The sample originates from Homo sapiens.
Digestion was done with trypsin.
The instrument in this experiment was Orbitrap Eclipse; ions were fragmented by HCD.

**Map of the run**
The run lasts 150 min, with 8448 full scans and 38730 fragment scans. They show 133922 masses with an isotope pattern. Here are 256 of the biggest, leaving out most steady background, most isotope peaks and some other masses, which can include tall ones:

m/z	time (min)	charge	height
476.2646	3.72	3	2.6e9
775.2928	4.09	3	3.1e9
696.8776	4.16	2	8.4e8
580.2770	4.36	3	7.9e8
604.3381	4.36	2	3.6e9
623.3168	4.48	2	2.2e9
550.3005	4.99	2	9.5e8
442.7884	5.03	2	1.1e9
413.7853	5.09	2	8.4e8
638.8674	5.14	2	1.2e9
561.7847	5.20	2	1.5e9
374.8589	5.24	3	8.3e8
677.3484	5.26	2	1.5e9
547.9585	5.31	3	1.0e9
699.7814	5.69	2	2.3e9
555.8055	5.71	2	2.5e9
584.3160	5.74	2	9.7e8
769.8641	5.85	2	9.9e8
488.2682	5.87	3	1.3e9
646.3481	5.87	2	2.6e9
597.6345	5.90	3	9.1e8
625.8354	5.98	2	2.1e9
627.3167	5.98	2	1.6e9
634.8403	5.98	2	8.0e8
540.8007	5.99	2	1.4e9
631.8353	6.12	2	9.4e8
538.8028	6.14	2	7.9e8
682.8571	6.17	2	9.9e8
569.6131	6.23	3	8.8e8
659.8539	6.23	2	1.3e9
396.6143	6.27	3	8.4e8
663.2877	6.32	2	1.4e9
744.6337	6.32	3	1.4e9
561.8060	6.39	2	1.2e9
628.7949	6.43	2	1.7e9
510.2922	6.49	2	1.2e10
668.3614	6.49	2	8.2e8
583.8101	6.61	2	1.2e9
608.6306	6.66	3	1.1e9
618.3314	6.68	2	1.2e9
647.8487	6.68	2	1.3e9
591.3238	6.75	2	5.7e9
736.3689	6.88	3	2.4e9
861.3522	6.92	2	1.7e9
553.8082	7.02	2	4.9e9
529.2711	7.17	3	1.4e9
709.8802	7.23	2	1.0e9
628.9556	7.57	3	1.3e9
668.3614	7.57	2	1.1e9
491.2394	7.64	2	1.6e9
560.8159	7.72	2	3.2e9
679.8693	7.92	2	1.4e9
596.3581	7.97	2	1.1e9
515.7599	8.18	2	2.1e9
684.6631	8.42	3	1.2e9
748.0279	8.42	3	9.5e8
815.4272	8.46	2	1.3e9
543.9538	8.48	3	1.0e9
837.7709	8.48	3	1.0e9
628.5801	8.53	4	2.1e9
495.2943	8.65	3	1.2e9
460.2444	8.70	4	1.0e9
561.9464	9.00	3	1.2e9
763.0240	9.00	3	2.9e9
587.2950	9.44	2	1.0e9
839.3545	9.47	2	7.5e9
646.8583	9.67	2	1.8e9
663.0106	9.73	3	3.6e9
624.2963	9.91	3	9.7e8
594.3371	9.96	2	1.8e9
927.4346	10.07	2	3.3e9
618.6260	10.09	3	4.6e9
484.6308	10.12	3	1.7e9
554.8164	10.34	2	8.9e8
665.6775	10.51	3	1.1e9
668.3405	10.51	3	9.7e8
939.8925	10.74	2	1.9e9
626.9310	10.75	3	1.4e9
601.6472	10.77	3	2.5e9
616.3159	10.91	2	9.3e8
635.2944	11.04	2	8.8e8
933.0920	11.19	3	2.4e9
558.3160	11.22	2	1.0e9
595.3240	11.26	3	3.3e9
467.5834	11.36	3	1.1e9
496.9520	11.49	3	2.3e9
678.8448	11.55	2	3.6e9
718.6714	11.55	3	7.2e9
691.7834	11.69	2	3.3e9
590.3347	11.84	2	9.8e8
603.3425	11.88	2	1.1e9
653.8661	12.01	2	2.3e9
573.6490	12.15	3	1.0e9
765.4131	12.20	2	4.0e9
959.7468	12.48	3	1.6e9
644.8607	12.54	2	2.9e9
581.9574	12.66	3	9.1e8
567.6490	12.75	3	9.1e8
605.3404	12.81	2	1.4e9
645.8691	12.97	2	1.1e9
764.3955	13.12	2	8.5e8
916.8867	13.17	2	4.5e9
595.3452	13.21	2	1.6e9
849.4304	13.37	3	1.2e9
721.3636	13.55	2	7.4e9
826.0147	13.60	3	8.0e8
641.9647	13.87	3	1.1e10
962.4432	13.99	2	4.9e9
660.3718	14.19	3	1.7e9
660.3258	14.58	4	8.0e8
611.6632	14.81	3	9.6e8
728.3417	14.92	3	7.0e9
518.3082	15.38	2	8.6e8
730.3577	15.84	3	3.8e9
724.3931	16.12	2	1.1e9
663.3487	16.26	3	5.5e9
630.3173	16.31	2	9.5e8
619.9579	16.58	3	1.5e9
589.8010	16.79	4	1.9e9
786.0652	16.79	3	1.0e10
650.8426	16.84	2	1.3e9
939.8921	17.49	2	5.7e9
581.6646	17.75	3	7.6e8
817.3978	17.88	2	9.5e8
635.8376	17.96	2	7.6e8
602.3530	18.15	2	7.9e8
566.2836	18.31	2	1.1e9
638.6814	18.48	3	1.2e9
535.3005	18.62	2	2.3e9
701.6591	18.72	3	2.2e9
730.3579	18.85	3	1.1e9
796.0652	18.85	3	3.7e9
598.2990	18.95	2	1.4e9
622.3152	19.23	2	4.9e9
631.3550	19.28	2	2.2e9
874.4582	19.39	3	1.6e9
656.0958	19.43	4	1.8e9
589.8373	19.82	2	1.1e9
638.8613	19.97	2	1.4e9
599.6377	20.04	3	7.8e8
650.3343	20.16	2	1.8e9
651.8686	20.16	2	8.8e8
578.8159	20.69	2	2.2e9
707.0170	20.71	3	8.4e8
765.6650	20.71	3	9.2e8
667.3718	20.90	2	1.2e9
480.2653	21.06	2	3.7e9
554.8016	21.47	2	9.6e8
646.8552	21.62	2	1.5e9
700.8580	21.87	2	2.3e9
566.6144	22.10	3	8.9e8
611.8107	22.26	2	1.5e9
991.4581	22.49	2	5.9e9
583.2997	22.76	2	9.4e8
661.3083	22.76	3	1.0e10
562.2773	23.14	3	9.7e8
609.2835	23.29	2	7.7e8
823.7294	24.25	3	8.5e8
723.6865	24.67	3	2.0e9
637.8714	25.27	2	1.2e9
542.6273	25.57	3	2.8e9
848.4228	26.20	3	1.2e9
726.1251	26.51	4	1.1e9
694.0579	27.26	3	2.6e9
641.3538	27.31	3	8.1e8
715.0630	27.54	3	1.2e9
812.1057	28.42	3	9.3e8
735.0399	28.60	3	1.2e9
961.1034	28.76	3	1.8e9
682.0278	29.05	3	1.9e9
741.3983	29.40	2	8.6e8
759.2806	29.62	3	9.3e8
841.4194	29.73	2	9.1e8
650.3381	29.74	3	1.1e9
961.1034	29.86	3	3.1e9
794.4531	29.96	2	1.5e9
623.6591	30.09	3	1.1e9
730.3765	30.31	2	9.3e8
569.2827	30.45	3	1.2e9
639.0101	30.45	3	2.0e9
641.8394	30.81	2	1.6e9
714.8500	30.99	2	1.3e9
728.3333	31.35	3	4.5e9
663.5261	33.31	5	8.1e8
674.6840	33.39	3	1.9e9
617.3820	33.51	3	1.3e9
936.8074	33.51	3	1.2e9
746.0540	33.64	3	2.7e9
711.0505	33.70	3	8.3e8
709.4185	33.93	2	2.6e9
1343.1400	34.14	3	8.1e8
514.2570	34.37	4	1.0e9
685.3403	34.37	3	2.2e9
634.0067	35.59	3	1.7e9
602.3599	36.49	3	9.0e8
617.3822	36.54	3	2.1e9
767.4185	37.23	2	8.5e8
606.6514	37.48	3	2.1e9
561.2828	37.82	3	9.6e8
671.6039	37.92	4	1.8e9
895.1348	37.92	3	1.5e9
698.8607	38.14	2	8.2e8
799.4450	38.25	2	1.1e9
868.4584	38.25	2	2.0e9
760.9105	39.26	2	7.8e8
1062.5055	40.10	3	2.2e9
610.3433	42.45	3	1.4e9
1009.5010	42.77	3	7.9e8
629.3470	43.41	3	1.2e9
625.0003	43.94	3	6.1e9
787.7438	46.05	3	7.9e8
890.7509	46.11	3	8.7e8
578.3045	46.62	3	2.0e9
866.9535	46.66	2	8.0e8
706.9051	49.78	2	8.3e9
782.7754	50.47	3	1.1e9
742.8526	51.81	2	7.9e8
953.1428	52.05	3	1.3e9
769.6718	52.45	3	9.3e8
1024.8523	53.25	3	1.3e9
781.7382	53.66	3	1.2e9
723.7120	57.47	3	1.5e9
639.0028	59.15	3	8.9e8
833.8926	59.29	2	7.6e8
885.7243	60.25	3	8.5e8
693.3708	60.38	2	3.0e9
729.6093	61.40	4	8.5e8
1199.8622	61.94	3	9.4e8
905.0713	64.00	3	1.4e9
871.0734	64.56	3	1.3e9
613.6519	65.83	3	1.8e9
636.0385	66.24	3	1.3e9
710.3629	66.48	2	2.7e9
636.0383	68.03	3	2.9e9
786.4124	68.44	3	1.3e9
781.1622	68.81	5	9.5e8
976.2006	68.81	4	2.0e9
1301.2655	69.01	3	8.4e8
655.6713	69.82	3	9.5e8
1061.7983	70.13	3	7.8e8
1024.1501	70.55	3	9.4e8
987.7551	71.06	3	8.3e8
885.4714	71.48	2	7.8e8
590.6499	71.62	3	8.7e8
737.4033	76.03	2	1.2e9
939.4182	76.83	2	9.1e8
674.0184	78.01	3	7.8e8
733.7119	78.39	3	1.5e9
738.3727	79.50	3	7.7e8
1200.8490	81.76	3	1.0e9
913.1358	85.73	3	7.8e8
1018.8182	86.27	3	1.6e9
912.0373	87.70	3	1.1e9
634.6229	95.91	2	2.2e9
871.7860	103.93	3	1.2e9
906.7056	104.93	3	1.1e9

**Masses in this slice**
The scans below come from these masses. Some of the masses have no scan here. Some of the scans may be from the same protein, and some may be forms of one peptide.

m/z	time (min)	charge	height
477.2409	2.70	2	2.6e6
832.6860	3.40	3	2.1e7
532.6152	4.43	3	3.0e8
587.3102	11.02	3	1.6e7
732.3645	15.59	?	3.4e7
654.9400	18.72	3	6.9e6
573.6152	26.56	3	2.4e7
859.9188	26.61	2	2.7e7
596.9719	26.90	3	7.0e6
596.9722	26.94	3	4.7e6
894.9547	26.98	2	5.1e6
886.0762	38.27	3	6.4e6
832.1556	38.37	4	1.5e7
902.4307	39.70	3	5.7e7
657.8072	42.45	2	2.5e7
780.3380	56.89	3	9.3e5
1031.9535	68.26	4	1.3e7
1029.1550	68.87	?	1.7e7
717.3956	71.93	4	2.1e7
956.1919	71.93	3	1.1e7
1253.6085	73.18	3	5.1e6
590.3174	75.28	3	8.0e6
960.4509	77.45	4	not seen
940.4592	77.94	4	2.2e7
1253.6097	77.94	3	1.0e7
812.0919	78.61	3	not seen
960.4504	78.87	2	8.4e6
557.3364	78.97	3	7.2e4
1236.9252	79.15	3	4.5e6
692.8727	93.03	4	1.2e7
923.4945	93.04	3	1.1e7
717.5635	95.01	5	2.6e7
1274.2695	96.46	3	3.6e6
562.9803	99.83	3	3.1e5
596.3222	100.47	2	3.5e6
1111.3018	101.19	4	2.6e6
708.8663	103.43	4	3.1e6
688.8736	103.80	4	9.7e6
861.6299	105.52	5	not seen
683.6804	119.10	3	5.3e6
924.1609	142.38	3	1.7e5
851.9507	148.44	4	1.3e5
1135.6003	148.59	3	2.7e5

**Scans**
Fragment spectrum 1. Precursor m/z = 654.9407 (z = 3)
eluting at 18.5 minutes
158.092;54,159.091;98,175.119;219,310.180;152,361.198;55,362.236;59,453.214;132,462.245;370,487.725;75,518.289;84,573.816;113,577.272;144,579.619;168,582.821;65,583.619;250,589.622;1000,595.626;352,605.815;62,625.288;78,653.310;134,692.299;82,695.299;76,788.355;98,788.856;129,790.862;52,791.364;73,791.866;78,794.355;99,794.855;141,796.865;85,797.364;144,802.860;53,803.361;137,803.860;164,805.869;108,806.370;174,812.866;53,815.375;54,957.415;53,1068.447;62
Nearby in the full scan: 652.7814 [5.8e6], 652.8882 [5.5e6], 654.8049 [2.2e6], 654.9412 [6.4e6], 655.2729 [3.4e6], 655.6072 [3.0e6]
Peak identities: 175.119 [y1], 361.198 [y2], 462.245 [y3], 577.272 [y4], 692.299 [y5], 453.214 [y7++], 362.236 [b1], 158.092 [y1-NH3], 487.725 [y8-H3PO4++], 625.288 [y10-H3PO4++], 518.289 [b3-H3PO4], 159.091 [imm(W)]
Sequences that fit:
* [TMTpro]-GSS[Phospho]FQS[Phospho]GRDDTWR: 65%
* [TMTpro]-GS[Phospho]SFQS[Phospho]GRDDTWR: 35%

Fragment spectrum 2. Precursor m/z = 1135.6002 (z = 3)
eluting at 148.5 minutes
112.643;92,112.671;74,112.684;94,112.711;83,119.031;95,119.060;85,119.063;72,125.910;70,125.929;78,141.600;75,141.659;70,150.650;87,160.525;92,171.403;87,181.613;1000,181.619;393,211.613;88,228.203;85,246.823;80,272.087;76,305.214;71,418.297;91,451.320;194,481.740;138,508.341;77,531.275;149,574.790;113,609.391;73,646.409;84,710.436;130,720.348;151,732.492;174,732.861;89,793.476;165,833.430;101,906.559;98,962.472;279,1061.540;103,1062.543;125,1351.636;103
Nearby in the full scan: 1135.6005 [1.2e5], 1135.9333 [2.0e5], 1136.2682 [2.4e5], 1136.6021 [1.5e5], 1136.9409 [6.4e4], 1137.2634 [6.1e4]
Peak identities: 451.320 [y1], 508.341 [y2], 609.391 [y3], 710.436 [y4], 720.348 [b4], 833.430 [b5], 962.472 [b6], 1061.540 [b7], 305.214 [intact tag], 1062.543 [b7 13C]
Sequences that fit:
* [TMTpro]-NADDLEVSSDIIEAVAISSNSFITTGK[TMTpro]: 90%

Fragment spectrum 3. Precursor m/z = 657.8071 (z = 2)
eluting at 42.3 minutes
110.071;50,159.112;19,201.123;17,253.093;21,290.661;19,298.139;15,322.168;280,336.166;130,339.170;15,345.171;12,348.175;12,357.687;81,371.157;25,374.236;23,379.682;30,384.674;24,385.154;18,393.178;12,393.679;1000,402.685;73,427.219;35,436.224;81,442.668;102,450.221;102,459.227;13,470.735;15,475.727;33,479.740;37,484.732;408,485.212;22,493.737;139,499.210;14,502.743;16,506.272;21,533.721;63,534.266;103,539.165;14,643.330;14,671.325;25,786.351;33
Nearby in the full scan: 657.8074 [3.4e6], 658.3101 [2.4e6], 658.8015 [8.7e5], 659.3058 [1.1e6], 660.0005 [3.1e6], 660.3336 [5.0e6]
Peak identities: 442.668 [b4++], 499.210 [b5++], 534.266 [b2-H3PO4], 671.325 [b3-H3PO4], 786.351 [b4-H3PO4], 393.679 [b4-H3PO4++], 450.221 [b5-H3PO4++], 493.737 [b6-H3PO4++], 533.721 [b6-H2O++], 201.123 [internal LS], 253.093 [internal HD], 110.071 [imm(H)]
Sequences that fit:
* [TMTpro]-S[Phospho]C[Carbamidomethyl]HDLSVL: 99%

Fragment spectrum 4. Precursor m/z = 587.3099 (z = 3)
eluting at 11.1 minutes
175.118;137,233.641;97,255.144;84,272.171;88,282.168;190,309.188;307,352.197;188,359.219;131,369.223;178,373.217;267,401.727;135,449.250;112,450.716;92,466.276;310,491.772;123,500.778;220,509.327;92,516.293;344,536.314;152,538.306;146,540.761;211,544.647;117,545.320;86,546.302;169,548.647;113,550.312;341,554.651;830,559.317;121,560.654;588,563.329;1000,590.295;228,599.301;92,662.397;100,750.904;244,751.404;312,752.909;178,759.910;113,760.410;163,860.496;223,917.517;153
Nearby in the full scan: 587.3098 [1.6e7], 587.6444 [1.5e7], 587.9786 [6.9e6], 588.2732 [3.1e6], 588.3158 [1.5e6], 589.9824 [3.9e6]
Peak identities: 175.118 [y1], 272.171 [y2], 369.223 [y3], 466.276 [y4], 233.641 [y4++], 563.329 [y5], 282.168 [y5++], 662.397 [y6], 860.496 [y8], 917.517 [y9], 450.716 [b5++], 599.301 [b8++], 255.144 [y2-NH3], 352.197 [y3-NH3], 449.250 [y4-NH3], 546.302 [y5-NH3], 309.188 [b3-H3PO4++], 373.217 [b4-H3PO4++], 401.727 [b5-H3PO4++], 500.778 [b7-H3PO4++], 540.761 [b7-H2O++], 550.312 [b8-H3PO4++], 590.295 [b8-H2O++], 554.651 [precursor-H3PO4+++]
Sequences that fit:
* [TMTpro]-RSS[Phospho]QGPTVPPPPR: 65%
* [TMTpro]-RS[Phospho]SQGPTVPPPPR: 35%

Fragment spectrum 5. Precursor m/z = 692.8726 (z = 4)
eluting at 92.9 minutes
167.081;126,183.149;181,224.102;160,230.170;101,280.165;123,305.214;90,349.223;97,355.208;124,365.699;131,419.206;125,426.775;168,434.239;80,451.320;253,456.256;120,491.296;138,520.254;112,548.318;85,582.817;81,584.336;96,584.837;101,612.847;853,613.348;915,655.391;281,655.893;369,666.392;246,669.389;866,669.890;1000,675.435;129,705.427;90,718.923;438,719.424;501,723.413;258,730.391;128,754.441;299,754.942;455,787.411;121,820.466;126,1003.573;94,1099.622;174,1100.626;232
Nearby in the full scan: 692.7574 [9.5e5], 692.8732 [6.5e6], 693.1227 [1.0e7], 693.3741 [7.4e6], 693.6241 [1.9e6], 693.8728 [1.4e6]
Peak identities: 419.206 [y3], 520.254 [y4], 730.391 [y6], 365.699 [y6++], 787.411 [y7], 426.775 [b2++], 491.296 [b3++], 584.336 [b4++], 612.847 [b5++], 669.389 [b6++], 718.923 [b7++], 754.441 [b8++], 355.208 [y3-CH4SO], 456.256 [y4-CH4SO], 666.392 [y6-CH4SO], 723.413 [y7-CH4SO], 820.466 [y8-CH4SO], 305.214 [intact tag], 584.837 [b4++ 13C], 613.348 [b5++ 13C], 669.890 [b6++ 13C], 719.424 [b7++ 13C], 754.942 [b8++ 13C]
Sequences that fit:
* [TMTpro]-K[TMTpro]DEWGLVAPIS[Phospho]PGPLTPM[Oxidation]R: 99%

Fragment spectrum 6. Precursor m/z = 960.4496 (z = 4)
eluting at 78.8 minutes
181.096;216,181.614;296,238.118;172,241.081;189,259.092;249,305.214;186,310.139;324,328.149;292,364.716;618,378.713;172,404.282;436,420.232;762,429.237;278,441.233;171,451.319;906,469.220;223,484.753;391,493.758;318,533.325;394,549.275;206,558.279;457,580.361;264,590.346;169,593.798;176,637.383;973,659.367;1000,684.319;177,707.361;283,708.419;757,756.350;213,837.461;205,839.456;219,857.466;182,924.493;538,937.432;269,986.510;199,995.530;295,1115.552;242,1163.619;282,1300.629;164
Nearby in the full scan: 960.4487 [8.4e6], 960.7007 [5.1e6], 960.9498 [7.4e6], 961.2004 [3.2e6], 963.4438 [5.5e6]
Peak identities: 451.319 [y1], 580.361 [y2], 637.383 [y3], 708.419 [y4], 837.461 [y5], 924.493 [y6], 995.530 [y7], 1163.619 [y9], 404.282 [b1], 533.325 [b2], 590.346 [b3], 659.367 [b4-H3PO4], 857.466 [b6-H3PO4], 937.432 [b6-H2O], 986.510 [b7-H3PO4], 1115.552 [b8-H3PO4], 1300.629 [b10-H3PO4], 241.081 [internal EE-H2O], 259.092 [internal EE], 310.139 [internal PTE-H2O], 328.149 [internal PTE], 441.233 [internal LPTE], 684.319 [internal PTELQD], 305.214 [intact tag]
Sequences that fit:
* [TMTpro]-VEGS[Phospho]PTEEANLPTELQDNSLS[Phospho]PAASEAGEK[TMTpro]: 70%
* [TMTpro]-VEGS[Phospho]PTEEANLPTELQDNS[Phospho]LSPAASEAGEK[TMTpro]: 20%
* [TMTpro]-VEGS[Phospho]PTEEANLPT[Phospho]ELQDNSLSPAASEAGEK[TMTpro]: 10%

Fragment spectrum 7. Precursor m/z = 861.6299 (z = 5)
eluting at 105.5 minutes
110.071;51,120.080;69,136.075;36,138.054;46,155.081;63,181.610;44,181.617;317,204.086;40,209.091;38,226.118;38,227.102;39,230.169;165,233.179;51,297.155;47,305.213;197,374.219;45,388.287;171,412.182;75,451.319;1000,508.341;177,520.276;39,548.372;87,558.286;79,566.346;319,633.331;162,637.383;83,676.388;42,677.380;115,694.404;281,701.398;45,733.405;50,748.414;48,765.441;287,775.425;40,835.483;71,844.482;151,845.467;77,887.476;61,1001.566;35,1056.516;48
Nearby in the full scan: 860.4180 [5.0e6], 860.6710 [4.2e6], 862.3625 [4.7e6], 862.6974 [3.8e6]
Peak identities: 451.319 [y1], 508.341 [y2], 637.383 [y3], 765.441 [y4], 701.398 [y10++], 676.388 [b3], 733.405 [b4], 887.476 [b6], 748.414 [y4-NH3], 374.219 [y4-H2O++], 110.071 [imm(H)], 305.213 [intact tag]
Sequences that fit:
* [TMTpro]-ELEGPGLLC[Carbamidomethyl]MAGHTGPEGPLSDTPT[Phospho]PPLETVQEGK[TMTpro] isolated at M+1: 20%
* [TMTpro]-ELEGPGLLC[Carbamidomethyl]MAGHTGPEGPLSDT[Phospho]PTPPLETVQEGK[TMTpro] isolated at M+1: 20%
* [TMTpro]-ELEGPGLLC[Carbamidomethyl]MAGHTGPEGPLS[Phospho]DTPTPPLETVQEGK[TMTpro] isolated at M+1: 10%
* [TMTpro]-ELEGPGLLC[Carbamidomethyl]MAGHT[Phospho]GPEGPLSDTPTPPLETVQEGK[TMTpro] isolated at M+1: 5%
* something unlisted: 45%

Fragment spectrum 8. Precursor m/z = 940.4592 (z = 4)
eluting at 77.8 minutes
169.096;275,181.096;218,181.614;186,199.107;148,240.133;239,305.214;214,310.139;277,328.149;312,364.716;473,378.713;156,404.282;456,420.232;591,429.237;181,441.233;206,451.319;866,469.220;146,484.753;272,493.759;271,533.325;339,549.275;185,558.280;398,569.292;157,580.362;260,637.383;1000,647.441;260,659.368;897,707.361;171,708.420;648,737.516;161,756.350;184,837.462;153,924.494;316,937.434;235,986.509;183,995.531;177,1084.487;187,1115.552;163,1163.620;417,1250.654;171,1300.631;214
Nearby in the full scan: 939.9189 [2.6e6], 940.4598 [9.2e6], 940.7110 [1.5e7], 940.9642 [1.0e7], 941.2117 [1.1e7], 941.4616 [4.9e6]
Peak identities: 451.319 [y1], 580.362 [y2], 637.383 [y3], 708.420 [y4], 837.462 [y5], 924.494 [y6], 995.531 [y7], 1163.620 [y9], 1250.654 [y10], 404.282 [b1], 533.325 [b2], 1084.487 [b7], 659.368 [b4-H3PO4], 937.434 [b6-H2O], 986.509 [b7-H3PO4], 1115.552 [b8-H3PO4], 1300.631 [b10-H3PO4], 169.096 [internal PA], 181.096 [internal PT-H2O], 199.107 [internal PT], 240.133 [internal PAA], 310.139 [internal PTE-H2O], 328.149 [internal PTE], 441.233 [internal LPTE], 569.292 [internal PTELQ], 305.214 [intact tag]
Sequences that fit:
* [TMTpro]-VEGS[Phospho]PTEEANLPTELQDNSLSPAASEAGEK[TMTpro]: 99%

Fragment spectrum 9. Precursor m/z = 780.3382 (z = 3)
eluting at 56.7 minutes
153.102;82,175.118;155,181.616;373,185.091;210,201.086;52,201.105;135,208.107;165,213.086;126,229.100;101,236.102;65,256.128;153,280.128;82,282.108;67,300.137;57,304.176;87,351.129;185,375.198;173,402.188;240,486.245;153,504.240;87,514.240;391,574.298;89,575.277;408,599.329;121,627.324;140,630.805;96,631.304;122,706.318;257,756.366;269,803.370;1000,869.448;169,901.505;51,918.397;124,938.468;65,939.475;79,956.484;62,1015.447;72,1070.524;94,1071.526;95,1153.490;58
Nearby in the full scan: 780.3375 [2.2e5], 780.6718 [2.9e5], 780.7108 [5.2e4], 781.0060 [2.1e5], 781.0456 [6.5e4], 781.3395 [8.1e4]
Peak identities: none made
Sequences that fit: none found

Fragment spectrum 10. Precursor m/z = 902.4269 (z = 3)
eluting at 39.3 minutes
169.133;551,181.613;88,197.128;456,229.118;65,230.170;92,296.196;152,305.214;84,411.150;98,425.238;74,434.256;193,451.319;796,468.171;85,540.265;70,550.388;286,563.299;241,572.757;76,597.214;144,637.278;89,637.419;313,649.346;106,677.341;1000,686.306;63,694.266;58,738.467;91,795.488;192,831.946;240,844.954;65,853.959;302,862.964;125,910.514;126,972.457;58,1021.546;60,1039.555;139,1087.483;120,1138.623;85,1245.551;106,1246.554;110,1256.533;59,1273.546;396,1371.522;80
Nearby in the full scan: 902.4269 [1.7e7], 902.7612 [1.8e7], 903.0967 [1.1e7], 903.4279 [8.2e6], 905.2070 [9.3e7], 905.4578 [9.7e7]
Peak identities: 451.319 [y1], 550.388 [y2], 637.419 [y3], 738.467 [y4], 795.488 [y5], 910.514 [y6], 1039.555 [y7], 1138.623 [y8], 434.256 [b1], 563.299 [b2], 677.341 [b3], 1371.522 [b9], 1021.546 [y7-H2O], 972.457 [b6-H3PO4], 1087.483 [b7-H3PO4], 1273.546 [b9-H3PO4], 649.346 [a3], 169.133 [internal PV-CO], 197.128 [internal PV], 229.118 [internal VE], 296.196 [internal PVV], 425.238 [internal EPVV], 540.265 [internal PVVED], 305.214 [intact tag]
Sequences that fit:
* [TMTpro]-EENPES[Phospho]DGEPVVEDGTSVK[TMTpro]: 99%

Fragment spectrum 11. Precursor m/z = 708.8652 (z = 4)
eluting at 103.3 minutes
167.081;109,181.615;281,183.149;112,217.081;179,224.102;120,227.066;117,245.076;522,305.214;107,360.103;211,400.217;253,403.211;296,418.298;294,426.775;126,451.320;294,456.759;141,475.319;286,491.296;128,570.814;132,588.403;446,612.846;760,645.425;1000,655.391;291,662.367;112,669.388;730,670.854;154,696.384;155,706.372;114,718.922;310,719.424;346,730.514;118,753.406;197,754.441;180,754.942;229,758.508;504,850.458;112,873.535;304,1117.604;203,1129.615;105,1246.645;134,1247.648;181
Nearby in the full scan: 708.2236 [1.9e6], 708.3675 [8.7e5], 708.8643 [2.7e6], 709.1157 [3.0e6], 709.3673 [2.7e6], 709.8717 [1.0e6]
Compared with scan 5, this peptide measures about 63.97 Da heavier. Recurring here: that scan's b2++, b3++, b5++, b6++, b7++ and b8++.
Peak identities: 403.211 [y3], 426.775 [b2++], 491.296 [b3++], 612.846 [b5++], 669.388 [b6++], 718.922 [b7++], 754.441 [b8++], 696.384 [y6-H3PO4], 753.406 [y7-H3PO4], 850.458 [y8-H3PO4], 305.214 [intact tag], 719.424 [b7++ 13C], 754.942 [b8++ 13C]
Sequences that fit:
* [TMTpro]-K[TMTpro]DEWGLVAPIS[Phospho]PGPLT[Phospho]PMR: 99%

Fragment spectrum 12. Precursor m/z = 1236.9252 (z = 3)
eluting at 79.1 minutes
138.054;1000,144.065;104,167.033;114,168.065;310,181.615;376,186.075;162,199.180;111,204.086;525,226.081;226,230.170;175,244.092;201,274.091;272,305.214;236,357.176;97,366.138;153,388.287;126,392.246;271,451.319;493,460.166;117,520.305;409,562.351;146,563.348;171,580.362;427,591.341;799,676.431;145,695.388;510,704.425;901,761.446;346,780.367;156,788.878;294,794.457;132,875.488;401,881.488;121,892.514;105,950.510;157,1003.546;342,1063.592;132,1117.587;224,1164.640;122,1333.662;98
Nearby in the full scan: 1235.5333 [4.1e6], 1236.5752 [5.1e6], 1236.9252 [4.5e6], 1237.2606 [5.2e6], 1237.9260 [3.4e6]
Peak identities: 451.319 [y1], 580.362 [y2], 695.388 [y3], 794.457 [y4], 881.488 [y5], 392.246 [b1], 520.305 [b2], 591.341 [b3], 704.425 [b4], 761.446 [b5], 875.488 [b6], 1003.546 [b7], 1117.587 [b8], 1333.662 [b10], 562.351 [y2-H2O], 950.510 [y6-H3PO4], 1063.592 [y7-H3PO4], 1164.640 [y8-H3PO4], 563.348 [a3], 676.431 [a4], 226.081 [internal EN-H2O], 244.092 [internal EN], 357.176 [internal NEI], 460.166 [internal SENE], 305.214 [intact tag]
Sequences that fit:
* [TMTpro]-SQALGNQNSENEILLEGDDDTLS[Phospho]SVDEK[TMTpro]: 95%

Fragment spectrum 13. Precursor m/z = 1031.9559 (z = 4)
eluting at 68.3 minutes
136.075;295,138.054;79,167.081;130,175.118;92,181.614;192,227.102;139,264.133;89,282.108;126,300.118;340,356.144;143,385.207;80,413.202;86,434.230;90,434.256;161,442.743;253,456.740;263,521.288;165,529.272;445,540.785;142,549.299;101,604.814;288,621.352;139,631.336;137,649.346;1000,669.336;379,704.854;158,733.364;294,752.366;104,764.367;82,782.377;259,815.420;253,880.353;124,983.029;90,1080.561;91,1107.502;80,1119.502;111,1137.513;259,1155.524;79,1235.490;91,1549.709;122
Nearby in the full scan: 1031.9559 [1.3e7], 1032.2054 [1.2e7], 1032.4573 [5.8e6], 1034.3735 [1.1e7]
Peak identities: 175.118 [y1], 529.272 [y4], 880.353 [y7], 1235.490 [y10], 434.256 [b1], 521.288 [b2], 649.346 [b3], 1107.502 [b7], 782.377 [y7-H3PO4], 1137.513 [y10-H3PO4], 1549.709 [y14-H3PO4], 631.336 [b3-H2O], 815.420 [b5-H3PO4], 1080.561 [b8-H3PO4], 621.352 [a3], 227.102 [internal PE], 282.108 [internal PSD-H2O], 300.118 [internal PSD], 356.144 [internal PEE], 413.202 [internal PSDL], 136.075 [imm(Y)]
Sequences that fit:
* [TMTpro]-ESQPS[Phospho]PPAQEAGYSTLAQSYPSDLPEEPSS[Phospho]PQER isolated at M+1: 75%
* [TMTpro]-ESQPS[Phospho]PPAQEAGYSTLAQSYPSDLPEEPS[Phospho]SPQER isolated at M+1: 15%

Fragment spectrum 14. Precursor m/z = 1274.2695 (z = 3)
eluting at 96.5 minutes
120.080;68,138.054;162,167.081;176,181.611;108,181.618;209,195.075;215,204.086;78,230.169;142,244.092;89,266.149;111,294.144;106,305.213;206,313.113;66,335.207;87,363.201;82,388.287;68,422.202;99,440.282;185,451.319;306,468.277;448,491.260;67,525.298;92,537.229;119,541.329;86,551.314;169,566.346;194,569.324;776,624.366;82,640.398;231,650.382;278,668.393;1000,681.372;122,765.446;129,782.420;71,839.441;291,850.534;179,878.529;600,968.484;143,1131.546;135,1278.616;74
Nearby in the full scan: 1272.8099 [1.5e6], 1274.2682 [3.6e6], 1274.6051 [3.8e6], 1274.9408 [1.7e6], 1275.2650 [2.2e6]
Peak identities: 451.319 [y1], 566.346 [y2], 681.372 [y3], 782.420 [y4], 839.441 [y5], 968.484 [y6], 1131.546 [y7], 1278.616 [y8], 468.277 [b1], 569.324 [b2], 668.393 [b3], 765.446 [b4], 878.529 [b5], 551.314 [b2-H2O], 650.382 [b3-H2O], 440.282 [a1], 541.329 [a2], 640.398 [a3], 850.534 [a5], 244.092 [internal QD], 120.080 [imm(F)], 305.213 [intact tag]
Sequences that fit:
* [TMTpro]-YTVPLPS[Phospho]PVQDSENLSGESGTFYEGTDDK[TMTpro]: 70%
* [TMTpro]-YTVPLPSPVQDS[Phospho]ENLSGESGTFYEGTDDK[TMTpro]: 5%
* [TMTpro]-YTVPLPSPVQDSENLSGES[Phospho]GTFYEGTDDK[TMTpro]: 5%
* [TMTpro]-YTVPLPSPVQDSENLS[Phospho]GESGTFYEGTDDK[TMTpro]: 5%

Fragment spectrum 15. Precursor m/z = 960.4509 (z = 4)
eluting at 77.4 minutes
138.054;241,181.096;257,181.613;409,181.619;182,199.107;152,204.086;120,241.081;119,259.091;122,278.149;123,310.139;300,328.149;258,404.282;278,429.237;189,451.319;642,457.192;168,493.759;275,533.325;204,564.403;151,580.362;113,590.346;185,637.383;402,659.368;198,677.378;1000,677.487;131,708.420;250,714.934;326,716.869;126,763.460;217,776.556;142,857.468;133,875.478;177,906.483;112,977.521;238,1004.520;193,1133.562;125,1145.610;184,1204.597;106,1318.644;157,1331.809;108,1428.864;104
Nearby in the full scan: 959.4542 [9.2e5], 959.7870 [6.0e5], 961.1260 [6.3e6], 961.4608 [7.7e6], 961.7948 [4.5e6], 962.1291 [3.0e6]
Compared with scan 8, this peptide measures about 79.97 Da heavier. Recurring here: that scan's b1, b2, y1, y2, y3 and y4.
Peak identities: 451.319 [y1], 580.362 [y2], 637.383 [y3], 708.420 [y4], 404.282 [b1], 533.325 [b2], 590.346 [b3], 677.378 [b4], 875.478 [b6], 1004.520 [b7], 1133.562 [b8], 1204.597 [b9], 1318.644 [b10], 906.483 [y6-H3PO4], 977.521 [y7-H3PO4], 1145.610 [y9-H3PO4], 659.368 [b4-H2O], 857.468 [b6-H2O], 181.096 [internal PT-H2O], 199.107 [internal PT], 241.081 [internal EE-H2O], 259.091 [internal EE], 310.139 [internal PTE-H2O], 328.149 [internal PTE], 457.192 [internal PTEE]
Sequences that fit:
* [TMTpro]-VEGSPTEEANLPTELQDNSLS[Phospho]PAAS[Phospho]EAGEK[TMTpro]: 70%
* [TMTpro]-VEGSPTEEANLPTELQDNS[Phospho]LSPAAS[Phospho]EAGEK[TMTpro]: 20%
* [TMTpro]-VEGSPTEEANLPT[Phospho]ELQDNSLSPAAS[Phospho]EAGEK[TMTpro]: 10%

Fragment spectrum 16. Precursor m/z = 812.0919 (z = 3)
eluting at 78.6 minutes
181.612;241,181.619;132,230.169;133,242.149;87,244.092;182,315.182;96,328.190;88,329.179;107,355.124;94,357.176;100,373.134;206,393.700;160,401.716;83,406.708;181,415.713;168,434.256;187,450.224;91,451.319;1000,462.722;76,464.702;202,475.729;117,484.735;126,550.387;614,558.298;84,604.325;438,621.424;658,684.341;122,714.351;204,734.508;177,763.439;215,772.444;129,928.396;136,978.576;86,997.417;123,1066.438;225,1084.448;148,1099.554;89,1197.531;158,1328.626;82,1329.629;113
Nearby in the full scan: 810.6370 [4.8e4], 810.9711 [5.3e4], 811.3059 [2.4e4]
Peak identities: 451.319 [y1], 550.387 [y2], 621.424 [y3], 734.508 [y4], 978.576 [y6], 434.256 [b1], 928.396 [b5], 1328.626 [b9], 604.325 [b3-H3PO4], 997.417 [b6-H2O], 1084.448 [b7-H2O], 1197.531 [b8-H2O], 242.149 [internal IQ], 244.092 [internal QD], 355.124 [internal QDE-H2O], 357.176 [internal IQD], 373.134 [internal QDE], 1329.629 [b9 13C]
Sequences that fit:
* [TMTpro]-ETS[Phospho]PESSLIQDEIAVK[TMTpro]: 85%
* [TMTpro]-ET[Phospho]SPESSLIQDEIAVK[TMTpro]: 10%

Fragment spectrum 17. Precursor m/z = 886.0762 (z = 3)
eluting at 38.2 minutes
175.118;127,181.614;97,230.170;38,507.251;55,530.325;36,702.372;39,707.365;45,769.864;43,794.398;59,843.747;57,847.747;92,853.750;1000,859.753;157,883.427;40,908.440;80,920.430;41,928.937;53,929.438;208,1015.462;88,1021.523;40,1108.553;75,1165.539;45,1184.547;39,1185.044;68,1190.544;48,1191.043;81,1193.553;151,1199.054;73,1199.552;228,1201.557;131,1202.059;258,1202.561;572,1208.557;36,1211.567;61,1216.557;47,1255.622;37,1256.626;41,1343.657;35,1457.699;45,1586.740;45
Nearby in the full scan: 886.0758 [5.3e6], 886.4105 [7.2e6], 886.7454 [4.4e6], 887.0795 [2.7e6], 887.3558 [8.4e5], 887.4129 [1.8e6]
Peak identities: 175.118 [y1], 507.251 [y5], 707.365 [y7], 794.398 [y8], 908.440 [y9], 1021.523 [y10], 1108.553 [y11], 1255.622 [y12], 928.937 [y17++], 920.430 [y17-NH3++], 530.325 [b3-H3PO4], 702.372 [b5-H3PO4], 1256.626 [y12 13C]
Sequences that fit:
* [TMTpro]-GVS[Phospho]GDRDENSFSLNSSISSSAR: 85%
* something unlisted: 15%

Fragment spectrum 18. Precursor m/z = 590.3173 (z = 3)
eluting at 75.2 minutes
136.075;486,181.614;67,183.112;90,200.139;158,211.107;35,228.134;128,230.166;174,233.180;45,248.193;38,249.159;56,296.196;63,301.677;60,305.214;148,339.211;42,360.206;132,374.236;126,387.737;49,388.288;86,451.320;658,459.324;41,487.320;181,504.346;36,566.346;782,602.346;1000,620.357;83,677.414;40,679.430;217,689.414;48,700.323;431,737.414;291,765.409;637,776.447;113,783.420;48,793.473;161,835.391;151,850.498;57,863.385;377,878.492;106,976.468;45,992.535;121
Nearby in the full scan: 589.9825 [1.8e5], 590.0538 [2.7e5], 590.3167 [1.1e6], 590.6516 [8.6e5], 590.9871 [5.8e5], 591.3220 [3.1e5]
Peak identities: 451.320 [y1], 566.346 [y2], 679.430 [y3], 793.473 [y4], 700.323 [b3], 863.385 [b4], 976.468 [b5], 776.447 [y4-NH3], 487.320 [b2-H3PO4], 602.346 [b3-H3PO4], 765.409 [b4-H3PO4], 878.492 [b5-H3PO4], 992.535 [b6-H3PO4], 835.391 [a4], 200.139 [internal LN-CO], 228.134 [internal LN], 136.075 [imm(Y)], 305.214 [intact tag]
Sequences that fit:
* [TMTpro]-S[Phospho]LDYLNLDK[TMTpro]: 99%

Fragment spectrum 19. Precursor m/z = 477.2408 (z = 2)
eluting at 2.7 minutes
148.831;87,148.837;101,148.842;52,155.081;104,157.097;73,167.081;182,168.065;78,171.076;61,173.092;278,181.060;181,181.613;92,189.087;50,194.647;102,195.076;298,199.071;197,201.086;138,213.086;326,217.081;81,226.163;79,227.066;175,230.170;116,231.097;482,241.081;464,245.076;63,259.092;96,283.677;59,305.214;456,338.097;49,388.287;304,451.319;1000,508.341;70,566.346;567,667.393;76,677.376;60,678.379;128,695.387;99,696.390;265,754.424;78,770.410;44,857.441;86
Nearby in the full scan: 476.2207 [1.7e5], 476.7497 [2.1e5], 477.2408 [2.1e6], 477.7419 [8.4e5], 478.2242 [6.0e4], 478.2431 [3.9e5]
Peak identities: none made
Sequences that fit: unknown

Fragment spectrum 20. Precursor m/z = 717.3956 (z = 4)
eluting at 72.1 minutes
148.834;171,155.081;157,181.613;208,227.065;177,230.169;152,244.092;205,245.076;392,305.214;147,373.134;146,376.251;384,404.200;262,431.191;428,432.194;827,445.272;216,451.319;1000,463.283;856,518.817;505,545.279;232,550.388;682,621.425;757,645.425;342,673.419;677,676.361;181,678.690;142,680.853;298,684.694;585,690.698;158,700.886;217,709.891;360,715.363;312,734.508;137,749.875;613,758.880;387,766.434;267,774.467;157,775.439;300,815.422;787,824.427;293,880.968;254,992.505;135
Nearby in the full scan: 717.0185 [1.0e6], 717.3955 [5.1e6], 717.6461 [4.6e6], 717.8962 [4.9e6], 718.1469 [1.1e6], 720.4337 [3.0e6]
Relative to scan 16, the neutral mass is about 432.30 Da heavier. The peaks in common include scan 16's y1, y2, y3 and y4.
Peak identities: 451.319 [y1], 550.388 [y2], 621.425 [y3], 734.508 [y4], 680.853 [b6++], 824.427 [b9++], 880.968 [b10++], 518.817 [b4-H3PO4++], 715.363 [b7-H2O++], 758.880 [b8-H2O++], 775.439 [b9-H3PO4++], 815.422 [b9-H2O++], 227.065 [internal DE-H2O], 244.092 [internal QD], 245.076 [internal DE], 373.134 [internal QDE], 305.214 [intact tag]
Sequences that fit:
* [TMTpro]-K[TMTpro]ETS[Phospho]PESSLIQDEIAVK[TMTpro]: 90%
* [TMTpro]-K[TMTpro]ET[Phospho]SPESSLIQDEIAVK[TMTpro]: 10%

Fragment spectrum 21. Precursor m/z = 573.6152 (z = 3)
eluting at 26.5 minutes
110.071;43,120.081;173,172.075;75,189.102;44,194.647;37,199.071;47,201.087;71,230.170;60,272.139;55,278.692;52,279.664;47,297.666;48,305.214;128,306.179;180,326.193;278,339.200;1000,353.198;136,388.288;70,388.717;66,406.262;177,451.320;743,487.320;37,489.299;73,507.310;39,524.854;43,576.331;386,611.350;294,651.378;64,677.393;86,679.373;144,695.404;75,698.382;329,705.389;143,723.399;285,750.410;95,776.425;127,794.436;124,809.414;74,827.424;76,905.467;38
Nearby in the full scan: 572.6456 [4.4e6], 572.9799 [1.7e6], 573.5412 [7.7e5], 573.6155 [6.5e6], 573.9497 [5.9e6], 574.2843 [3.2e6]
Peak identities: 451.320 [y1], 611.350 [y2], 306.179 [y2++], 698.382 [y3], 827.424 [y4], 406.262 [b1], 507.310 [b2], 297.666 [y2-NH3++], 809.414 [y4-H2O], 489.299 [b2-H2O], 576.331 [b3-H3PO4], 723.399 [b4-H3PO4], 794.436 [b5-H3PO4], 201.087 [internal AE], 120.081 [imm(F)], 305.214 [intact tag]
Sequences that fit:
* [TMTpro]-TTS[Phospho]FAESC[Carbamidomethyl]K[TMTpro]: 85%
* [TMTpro]-TT[Phospho]SFAESC[Carbamidomethyl]K[TMTpro]: 15%

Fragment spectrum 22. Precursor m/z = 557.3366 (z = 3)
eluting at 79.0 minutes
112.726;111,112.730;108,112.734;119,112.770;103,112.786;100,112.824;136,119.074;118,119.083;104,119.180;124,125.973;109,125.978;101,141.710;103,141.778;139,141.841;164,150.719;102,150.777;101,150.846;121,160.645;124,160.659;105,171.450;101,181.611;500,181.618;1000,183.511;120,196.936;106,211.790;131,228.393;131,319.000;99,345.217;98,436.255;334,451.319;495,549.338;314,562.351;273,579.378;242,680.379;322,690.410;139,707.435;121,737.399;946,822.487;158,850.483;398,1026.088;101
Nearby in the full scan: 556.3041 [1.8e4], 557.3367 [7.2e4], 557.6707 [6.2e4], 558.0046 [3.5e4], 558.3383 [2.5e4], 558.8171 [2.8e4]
Peak identities: 451.319 [y1], 579.378 [y2], 707.435 [y3], 436.255 [b1], 549.338 [b2], 680.379 [b3], 737.399 [b4], 850.483 [b5], 562.351 [y2-NH3], 690.410 [y3-NH3], 822.487 [a5]
Sequences that fit:
* [TMTpro]-MIMGIIQQK[TMTpro]: 99%

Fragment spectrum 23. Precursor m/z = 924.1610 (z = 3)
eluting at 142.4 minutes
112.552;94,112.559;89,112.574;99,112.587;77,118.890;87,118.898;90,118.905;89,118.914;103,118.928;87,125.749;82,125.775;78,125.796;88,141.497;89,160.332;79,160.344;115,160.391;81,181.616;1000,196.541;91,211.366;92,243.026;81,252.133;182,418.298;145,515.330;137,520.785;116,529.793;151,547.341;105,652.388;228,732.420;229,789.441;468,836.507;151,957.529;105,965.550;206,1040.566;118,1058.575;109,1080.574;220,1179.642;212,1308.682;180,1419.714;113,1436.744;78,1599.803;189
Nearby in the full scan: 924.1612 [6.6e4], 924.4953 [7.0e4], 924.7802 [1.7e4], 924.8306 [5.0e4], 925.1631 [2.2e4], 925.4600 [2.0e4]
Peak identities: 515.330 [y4], 652.388 [y5], 836.507 [y7], 965.550 [y8], 1080.574 [y9], 1179.642 [y10], 1308.682 [y11], 1436.744 [y12], 1599.803 [y13], 418.298 [b1], 547.341 [b2], 732.420 [b4], 789.441 [b5], 957.529 [b7], 1058.575 [b8], 1419.714 [y12-NH3], 1040.566 [b8-H2O]
Sequences that fit:
* [TMTpro]-LEGQGPATLYQEVDEAIHQLVR: 99%

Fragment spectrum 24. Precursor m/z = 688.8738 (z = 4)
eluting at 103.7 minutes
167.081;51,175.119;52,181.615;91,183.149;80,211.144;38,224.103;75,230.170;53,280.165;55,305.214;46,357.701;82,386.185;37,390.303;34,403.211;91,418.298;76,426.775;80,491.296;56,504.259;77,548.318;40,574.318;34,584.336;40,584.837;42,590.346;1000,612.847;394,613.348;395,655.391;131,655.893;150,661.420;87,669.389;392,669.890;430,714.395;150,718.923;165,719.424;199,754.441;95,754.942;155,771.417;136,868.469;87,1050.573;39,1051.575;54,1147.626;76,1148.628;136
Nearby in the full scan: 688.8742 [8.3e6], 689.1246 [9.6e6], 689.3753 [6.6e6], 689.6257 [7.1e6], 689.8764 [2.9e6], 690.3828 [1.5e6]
Relative to scan 11, the neutral mass is about 79.97 Da lighter. Recurring here: scan 11's b2++, b3++, b5++, b6++, b7++, b8++ and y3.
Peak identities: 175.119 [y1], 403.211 [y3], 504.259 [y4], 714.395 [y6], 357.701 [y6++], 771.417 [y7], 868.469 [y8], 426.775 [b2++], 491.296 [b3++], 584.336 [b4++], 612.847 [b5++], 669.389 [b6++], 718.923 [b7++], 754.441 [b8++], 386.185 [y3-NH3], 1050.573 [y10-H3PO4], 1147.626 [y11-H3PO4], 574.318 [y11-H3PO4++], 305.214 [intact tag], 584.837 [b4++ 13C], 613.348 [b5++ 13C], 669.890 [b6++ 13C], 719.424 [b7++ 13C], 754.942 [b8++ 13C]
Sequences that fit:
* [TMTpro]-K[TMTpro]DEWGLVAPIS[Phospho]PGPLTPMR: 99%

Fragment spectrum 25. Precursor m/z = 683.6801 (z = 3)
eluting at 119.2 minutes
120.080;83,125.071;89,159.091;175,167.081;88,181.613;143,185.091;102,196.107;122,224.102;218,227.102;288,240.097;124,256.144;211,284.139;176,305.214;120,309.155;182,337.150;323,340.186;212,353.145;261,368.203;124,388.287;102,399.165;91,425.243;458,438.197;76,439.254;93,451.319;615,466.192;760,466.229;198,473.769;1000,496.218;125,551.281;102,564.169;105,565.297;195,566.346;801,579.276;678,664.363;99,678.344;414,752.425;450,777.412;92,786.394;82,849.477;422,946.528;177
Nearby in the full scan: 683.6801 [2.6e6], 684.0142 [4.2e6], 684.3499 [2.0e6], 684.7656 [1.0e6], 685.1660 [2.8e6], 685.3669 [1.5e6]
Peak identities: 451.319 [y1], 566.346 [y2], 752.425 [y3], 849.477 [y4], 425.243 [y4++], 946.528 [y5], 473.769 [y5++], 564.169 [b5], 368.203 [y3-NH3++], 240.097 [b3-H3PO4], 337.150 [b4-H3PO4], 466.192 [b5-H3PO4], 579.276 [b6-H3PO4], 678.344 [b7-H3PO4], 777.412 [b8-H3PO4], 227.102 [internal PE], 256.144 [internal PW-CO], 284.139 [internal PW], 340.186 [internal PEL], 399.165 [internal PWD], 439.254 [internal PELV], 496.218 [internal DPPW], 159.091 [imm(W)], 305.214 [intact tag]
Sequences that fit:
* [Acetyl]-AGS[Phospho]PELVVLDPPWDK[TMTpro]: 99%

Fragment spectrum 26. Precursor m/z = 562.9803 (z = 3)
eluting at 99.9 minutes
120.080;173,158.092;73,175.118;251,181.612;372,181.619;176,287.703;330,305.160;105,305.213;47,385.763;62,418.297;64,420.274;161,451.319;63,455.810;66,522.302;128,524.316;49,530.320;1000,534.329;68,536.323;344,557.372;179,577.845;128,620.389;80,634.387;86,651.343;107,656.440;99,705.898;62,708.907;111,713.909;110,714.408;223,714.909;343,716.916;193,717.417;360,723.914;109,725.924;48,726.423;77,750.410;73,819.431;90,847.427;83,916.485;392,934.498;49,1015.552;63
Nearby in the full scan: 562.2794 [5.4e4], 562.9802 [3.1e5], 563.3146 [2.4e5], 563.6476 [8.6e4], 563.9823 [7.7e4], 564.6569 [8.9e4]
Peak identities: 175.118 [y1], 522.302 [y4], 651.343 [y5], 750.410 [y6], 418.297 [b1], 287.703 [b2++], 385.763 [b4++], 158.092 [y1-NH3], 305.160 [y2-NH3], 819.431 [y7-H3PO4], 916.485 [y8-H3PO4], 1015.552 [y9-H3PO4], 557.372 [b2-NH3], 656.440 [b3-NH3], 420.274 [b5-H3PO4++], 534.329 [b7-H3PO4++], 577.845 [b8-H3PO4++], 634.387 [b9-H3PO4++], 530.320 [precursor-H3PO4+++], 120.080 [imm(F)], 305.213 [intact tag]
Sequences that fit:
* [TMTpro]-LRVPS[Phospho]VESLFR: 99%

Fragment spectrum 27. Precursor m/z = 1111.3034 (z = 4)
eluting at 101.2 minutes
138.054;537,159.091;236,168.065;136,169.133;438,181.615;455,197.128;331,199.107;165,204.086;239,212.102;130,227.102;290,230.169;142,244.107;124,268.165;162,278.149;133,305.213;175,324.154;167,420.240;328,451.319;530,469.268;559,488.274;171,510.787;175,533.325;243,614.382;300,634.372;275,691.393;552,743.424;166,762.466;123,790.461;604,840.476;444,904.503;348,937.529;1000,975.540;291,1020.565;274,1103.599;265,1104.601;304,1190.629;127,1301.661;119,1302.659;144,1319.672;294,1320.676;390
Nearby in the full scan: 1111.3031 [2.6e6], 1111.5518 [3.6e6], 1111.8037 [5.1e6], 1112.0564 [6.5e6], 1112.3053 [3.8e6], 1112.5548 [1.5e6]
Peak identities: 451.319 [y1], 614.382 [y2], 743.424 [y3], 840.476 [y4], 937.529 [y5], 469.268 [y5++], 420.240 [b1], 533.325 [b2], 634.372 [b3], 691.393 [b4], 790.461 [b5], 904.503 [b6], 975.540 [b7], 1103.599 [b8], 1190.629 [b9], 1319.672 [b10], 1020.565 [y6-H3PO4], 510.787 [y6-H3PO4++], 1301.661 [b10-H2O], 762.466 [a5], 169.133 [internal PV-CO], 197.128 [internal PV], 199.107 [internal PT], 212.102 [internal NP], 227.102 [internal EP], 244.107 [internal GW], 268.165 [internal PVA], 324.154 [internal PEP], 159.091 [imm(W)], 305.213 [intact tag], 1104.601 [b8 13C], 1302.659 [b10-H2O 13C], 1320.676 [b10 13C]
Sequences that fit:
* [TMTpro]-DLTGVNAQSEPVASGWELASVNPEPVSSPTT[Phospho]PPEYK[TMTpro]: 80%
* something unlisted: 20%

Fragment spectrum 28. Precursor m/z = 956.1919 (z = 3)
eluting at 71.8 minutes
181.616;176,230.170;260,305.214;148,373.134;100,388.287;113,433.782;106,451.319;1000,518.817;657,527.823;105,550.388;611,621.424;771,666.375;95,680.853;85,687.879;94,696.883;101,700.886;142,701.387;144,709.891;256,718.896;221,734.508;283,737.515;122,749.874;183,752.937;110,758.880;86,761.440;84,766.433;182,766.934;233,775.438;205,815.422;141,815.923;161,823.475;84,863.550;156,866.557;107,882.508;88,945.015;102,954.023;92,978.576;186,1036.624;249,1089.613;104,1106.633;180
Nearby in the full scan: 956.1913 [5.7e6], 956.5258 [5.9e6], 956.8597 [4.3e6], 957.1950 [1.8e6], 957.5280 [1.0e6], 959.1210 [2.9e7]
Same neutral mass as scan 20, at another charge and at about the same time. Shared peaks include that scan's b6++, y1, y2, y3 and y4.
Peak identities: 451.319 [y1], 550.388 [y2], 621.424 [y3], 734.508 [y4], 863.550 [y5], 978.576 [y6], 1106.633 [y7], 737.515 [b1], 866.557 [b2], 433.782 [b2++], 680.853 [b6++], 1089.613 [y7-NH3], 1036.624 [b4-H3PO4], 518.817 [b4-H3PO4++], 718.896 [b8-H3PO4++], 758.880 [b8-H2O++], 775.438 [b9-H3PO4++], 815.422 [b9-H2O++], 373.134 [internal QDE], 305.214 [intact tag], 815.923 [b9-H2O++ 13C]
Sequences that fit:
* [TMTpro]-K[TMTpro]ETS[Phospho]PESSLIQDEIAVK[TMTpro]: 90%

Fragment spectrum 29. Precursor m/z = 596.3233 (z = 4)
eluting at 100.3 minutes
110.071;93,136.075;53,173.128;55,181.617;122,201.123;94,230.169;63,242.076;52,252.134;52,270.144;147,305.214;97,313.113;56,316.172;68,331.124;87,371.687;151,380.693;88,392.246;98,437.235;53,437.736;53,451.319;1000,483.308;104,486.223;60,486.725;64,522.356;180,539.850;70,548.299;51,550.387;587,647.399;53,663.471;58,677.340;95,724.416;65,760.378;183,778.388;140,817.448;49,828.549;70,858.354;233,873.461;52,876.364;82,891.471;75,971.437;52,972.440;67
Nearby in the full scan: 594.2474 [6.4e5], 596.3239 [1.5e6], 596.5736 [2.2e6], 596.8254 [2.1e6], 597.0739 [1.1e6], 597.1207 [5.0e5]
Peak identities: 451.319 [y1], 550.387 [y2], 663.471 [y3], 392.246 [b1], 876.364 [b5], 548.299 [b3-H3PO4], 677.340 [b4-H3PO4], 778.388 [b5-H3PO4], 858.354 [b5-H2O], 891.471 [b6-H3PO4], 971.437 [b6-H2O], 173.128 [internal LS-CO], 201.123 [internal LS], 331.124 [internal AGSD], 305.214 [intact tag]
Sequences that fit:
* [TMTpro]-SS[Phospho]SETILSSLAGSDIVK[TMTpro]: 50%
* [TMTpro]-SSS[Phospho]ETILSSLAGSDIVK[TMTpro]: 50%

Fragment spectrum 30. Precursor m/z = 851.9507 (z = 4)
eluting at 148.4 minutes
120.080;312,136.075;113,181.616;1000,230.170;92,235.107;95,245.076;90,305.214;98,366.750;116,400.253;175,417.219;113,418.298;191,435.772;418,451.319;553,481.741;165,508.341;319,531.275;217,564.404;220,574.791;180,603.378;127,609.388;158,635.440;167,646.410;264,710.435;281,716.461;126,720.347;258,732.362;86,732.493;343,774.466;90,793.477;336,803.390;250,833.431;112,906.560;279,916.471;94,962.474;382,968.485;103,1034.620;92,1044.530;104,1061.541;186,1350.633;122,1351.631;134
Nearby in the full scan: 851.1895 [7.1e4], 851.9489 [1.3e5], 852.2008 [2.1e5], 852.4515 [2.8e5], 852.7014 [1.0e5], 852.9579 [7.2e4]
Same neutral mass as scan 2, in a different charge state and at about the same time. Recurring here: that scan's b4, b5, b6, b7, y1, y2, y3 and y4.
Peak identities: 451.319 [y1], 508.341 [y2], 609.388 [y3], 710.435 [y4], 720.347 [b4], 833.431 [b5], 962.474 [b6], 1061.541 [b7], 1350.633 [b10], 120.080 [imm(F)], 305.214 [intact tag], 1351.631 [b10 13C]
Sequences that fit:
* [TMTpro]-NADDLEVSSDIIEAVAISSNSFITTGK[TMTpro]: 90%

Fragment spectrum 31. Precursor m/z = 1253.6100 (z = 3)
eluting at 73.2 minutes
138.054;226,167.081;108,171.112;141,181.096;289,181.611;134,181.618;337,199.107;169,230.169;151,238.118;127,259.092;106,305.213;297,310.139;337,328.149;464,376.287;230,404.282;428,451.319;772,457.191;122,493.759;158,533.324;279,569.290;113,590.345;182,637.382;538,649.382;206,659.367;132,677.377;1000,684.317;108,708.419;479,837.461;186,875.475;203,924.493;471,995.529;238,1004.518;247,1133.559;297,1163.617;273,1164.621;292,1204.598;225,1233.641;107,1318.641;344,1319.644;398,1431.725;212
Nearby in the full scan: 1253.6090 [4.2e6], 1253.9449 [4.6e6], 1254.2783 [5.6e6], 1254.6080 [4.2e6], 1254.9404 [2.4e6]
The same neutral mass as scan 8, at another charge, but 5 min earlier. A modification may sit on another residue here, which would move the fragments between the two sites. Recurring here: scan 8's b2, y1, y3, y4, y5, y6, y7 and y9.
Peak identities: 451.319 [y1], 637.382 [y3], 708.419 [y4], 837.461 [y5], 924.493 [y6], 995.529 [y7], 1163.617 [y9], 404.282 [b1], 533.324 [b2], 590.345 [b3], 677.377 [b4], 875.475 [b6], 1004.518 [b7], 1133.559 [b8], 1204.598 [b9], 1318.641 [b10], 1431.725 [b11], 659.367 [b4-H2O], 376.287 [a1], 649.382 [a4], 171.112 [internal PT-CO], 181.096 [internal PT-H2O], 199.107 [internal PT], 259.092 [internal EE], 310.139 [internal PTE-H2O], 328.149 [internal PTE], 457.191 [internal PTEE], 569.290 [internal PTELQ], 684.317 [internal PTELQD], 305.213 [intact tag], 1164.621 [y9 13C], 1319.644 [b10 13C]
Sequences that fit:
* [TMTpro]-VEGSPTEEANLPTELQDNSLS[Phospho]PAASEAGEK[TMTpro]: 80%
* [TMTpro]-VEGSPTEEANLPTELQDNS[Phospho]LSPAASEAGEK[TMTpro]: 15%
* [TMTpro]-VEGSPTEEANLPT[Phospho]ELQDNSLSPAASEAGEK[TMTpro]: 5%

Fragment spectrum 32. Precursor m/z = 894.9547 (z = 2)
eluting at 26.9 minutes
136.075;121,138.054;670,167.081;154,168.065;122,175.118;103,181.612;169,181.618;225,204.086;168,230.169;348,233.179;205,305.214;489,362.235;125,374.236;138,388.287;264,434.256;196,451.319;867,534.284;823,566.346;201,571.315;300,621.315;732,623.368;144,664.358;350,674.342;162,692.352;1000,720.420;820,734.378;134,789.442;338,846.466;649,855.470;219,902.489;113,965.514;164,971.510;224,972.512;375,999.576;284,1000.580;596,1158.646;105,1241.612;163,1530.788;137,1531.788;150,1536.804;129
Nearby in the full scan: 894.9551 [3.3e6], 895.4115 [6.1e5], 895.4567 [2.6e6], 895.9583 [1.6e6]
Peak identities: 451.319 [y1], 566.346 [y2], 623.368 [y3], 720.420 [y4], 362.235 [b1], 534.284 [b3], 621.315 [b4], 692.352 [b5], 902.489 [b7], 789.442 [y5-H3PO4], 999.576 [y7-H3PO4], 674.342 [b5-H2O], 971.510 [b8-H3PO4], 664.358 [a5], 305.214 [intact tag]
Sequences that fit:
* [TMTpro]-GGDSAPLS[Phospho]PGDK[TMTpro]: 99%

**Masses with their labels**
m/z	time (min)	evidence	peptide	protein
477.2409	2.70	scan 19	unknown	-
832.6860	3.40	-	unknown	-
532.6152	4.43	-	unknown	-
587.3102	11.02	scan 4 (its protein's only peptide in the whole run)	[TMTpro]-RSS[Phospho]QGPTVPPPPR (site uncertain)	TMEM163 (rests on one peptide)
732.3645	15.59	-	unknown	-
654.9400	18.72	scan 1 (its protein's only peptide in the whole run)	[TMTpro]-GSS[Phospho]FQS[Phospho]GRDDTWR (site uncertain)	EXOC2 (rests on one peptide)
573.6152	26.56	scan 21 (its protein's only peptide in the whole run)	[TMTpro]-TTS[Phospho]FAESC[Carbamidomethyl]K[TMTpro] (site uncertain)	GSK3B (rests on one peptide)
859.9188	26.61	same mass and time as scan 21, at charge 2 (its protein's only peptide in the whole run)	[TMTpro]-TTS[Phospho]FAESC[Carbamidomethyl]K[TMTpro] (site uncertain)	GSK3B (rests on one peptide)
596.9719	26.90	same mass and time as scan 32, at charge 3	[TMTpro]-GGDSAPLS[Phospho]PGDK[TMTpro]	ARHGEF40
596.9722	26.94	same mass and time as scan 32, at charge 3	[TMTpro]-GGDSAPLS[Phospho]PGDK[TMTpro]	ARHGEF40
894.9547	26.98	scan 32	[TMTpro]-GGDSAPLS[Phospho]PGDK[TMTpro]	ARHGEF40
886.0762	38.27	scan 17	[TMTpro]-GVS[Phospho]GDRDENSFSLNSSISSSAR	MAP2
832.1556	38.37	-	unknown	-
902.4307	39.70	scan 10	[TMTpro]-EENPES[Phospho]DGEPVVEDGTSVK[TMTpro]	GOLGA4
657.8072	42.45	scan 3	[TMTpro]-S[Phospho]C[Carbamidomethyl]HDLSVL	GEM (or a close relative)
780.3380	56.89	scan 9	unknown	-
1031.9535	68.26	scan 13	[TMTpro]-ESQPS[Phospho]PPAQEAGYSTLAQSYPSDLPEEPSS[Phospho]PQER isolated at M+1 (site uncertain)	MAP2
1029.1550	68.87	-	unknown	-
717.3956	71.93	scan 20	[TMTpro]-K[TMTpro]ETS[Phospho]PESSLIQDEIAVK[TMTpro] (site uncertain)	MAP2
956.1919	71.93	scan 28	[TMTpro]-K[TMTpro]ETS[Phospho]PESSLIQDEIAVK[TMTpro]	MAP2
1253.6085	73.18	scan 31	[TMTpro]-VEGSPTEEANLPTELQDNSLS[Phospho]PAASEAGEK[TMTpro] (site uncertain)	LRBA
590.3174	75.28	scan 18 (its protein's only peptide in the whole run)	[TMTpro]-S[Phospho]LDYLNLDK[TMTpro]	MACIR (rests on one peptide)
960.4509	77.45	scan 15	[TMTpro]-VEGSPTEEANLPTELQDNSLS[Phospho]PAAS[Phospho]EAGEK[TMTpro] (site uncertain)	LRBA
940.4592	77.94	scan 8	[TMTpro]-VEGS[Phospho]PTEEANLPTELQDNSLSPAASEAGEK[TMTpro]	LRBA
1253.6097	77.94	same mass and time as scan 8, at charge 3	[TMTpro]-VEGS[Phospho]PTEEANLPTELQDNSLSPAASEAGEK[TMTpro]	LRBA
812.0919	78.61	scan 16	[TMTpro]-ETS[Phospho]PESSLIQDEIAVK[TMTpro] (site uncertain)	MAP2
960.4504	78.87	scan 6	[TMTpro]-VEGS[Phospho]PTEEANLPTELQDNSLS[Phospho]PAASEAGEK[TMTpro] (site uncertain)	LRBA
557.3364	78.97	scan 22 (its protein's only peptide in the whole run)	[TMTpro]-MIMGIIQQK[TMTpro]	SEC24D (rests on one peptide)
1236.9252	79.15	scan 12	[TMTpro]-SQALGNQNSENEILLEGDDDTLS[Phospho]SVDEK[TMTpro]	LRBA
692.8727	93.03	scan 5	[TMTpro]-K[TMTpro]DEWGLVAPIS[Phospho]PGPLTPM[Oxidation]R	MAP2
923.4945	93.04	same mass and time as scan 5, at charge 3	[TMTpro]-K[TMTpro]DEWGLVAPIS[Phospho]PGPLTPM[Oxidation]R	MAP2
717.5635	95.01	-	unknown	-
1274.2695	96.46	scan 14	[TMTpro]-YTVPLPS[Phospho]PVQDSENLSGESGTFYEGTDDK[TMTpro] (site uncertain)	MAP2
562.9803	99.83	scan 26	[TMTpro]-LRVPS[Phospho]VESLFR	GOLGA4
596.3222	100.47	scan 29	[TMTpro]-SS[Phospho]SETILSSLAGSDIVK[TMTpro] (site uncertain)	CDR2
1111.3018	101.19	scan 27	[TMTpro]-DLTGVNAQSEPVASGWELASVNPEPVSSPTT[Phospho]PPEYK[TMTpro] (uncertain)	CDR2, if the peptide is right
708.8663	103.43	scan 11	[TMTpro]-K[TMTpro]DEWGLVAPIS[Phospho]PGPLT[Phospho]PMR	MAP2
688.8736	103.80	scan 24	[TMTpro]-K[TMTpro]DEWGLVAPIS[Phospho]PGPLTPMR	MAP2
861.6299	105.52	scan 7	[TMTpro]-ELEGPGLLC[Carbamidomethyl]MAGHTGPEGPLSDTPT[Phospho]PPLETVQEGK[TMTpro] isolated at M+1 (only a guess)	ARHGEF40, if the peptide is right
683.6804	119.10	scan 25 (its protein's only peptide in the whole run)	[Acetyl]-AGS[Phospho]PELVVLDPPWDK[TMTpro]	NSL1 (rests on one peptide)
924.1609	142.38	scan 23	[TMTpro]-LEGQGPATLYQEVDEAIHQLVR	ARHGEF40
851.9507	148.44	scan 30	[TMTpro]-NADDLEVSSDIIEAVAISSNSFITTGK[TMTpro]	LRBA
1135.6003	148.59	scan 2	[TMTpro]-NADDLEVSSDIIEAVAISSNSFITTGK[TMTpro]	LRBA

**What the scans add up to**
- Scans 2, 6, 8, 12, 15, 30 and 31: 3 peptides of Lipopolysaccharide-responsive and beige-like anchor protein (LRBA, P50851). These scans cover residues 1044-1070, 1115-1144 and 2042-2069 of its 2863 residues.
- Scans 5, 11, 13, 14, 16, 17, 20, 24 and 28: 6 peptides of Microtubule-associated protein 2 (MAP2, P11137). These scans cover residues 275-293, 625-658, 875-903, 1152-1168 and 1553-1574 of its 1827 residues.
- Scans 10 and 26: 2 peptides of Golgin subfamily A member 4 (GOLGA4, Q13439). These scans cover residues 67-77 and 261-279 of its 2230 residues.
- Scans 23 and 32: 2 peptides of Rho guanine nucleotide exchange factor 40 (ARHGEF40, Q8TER5). These scans cover residues 394-405 and 750-771 of its 1519 residues. Scan 7 may belong here too.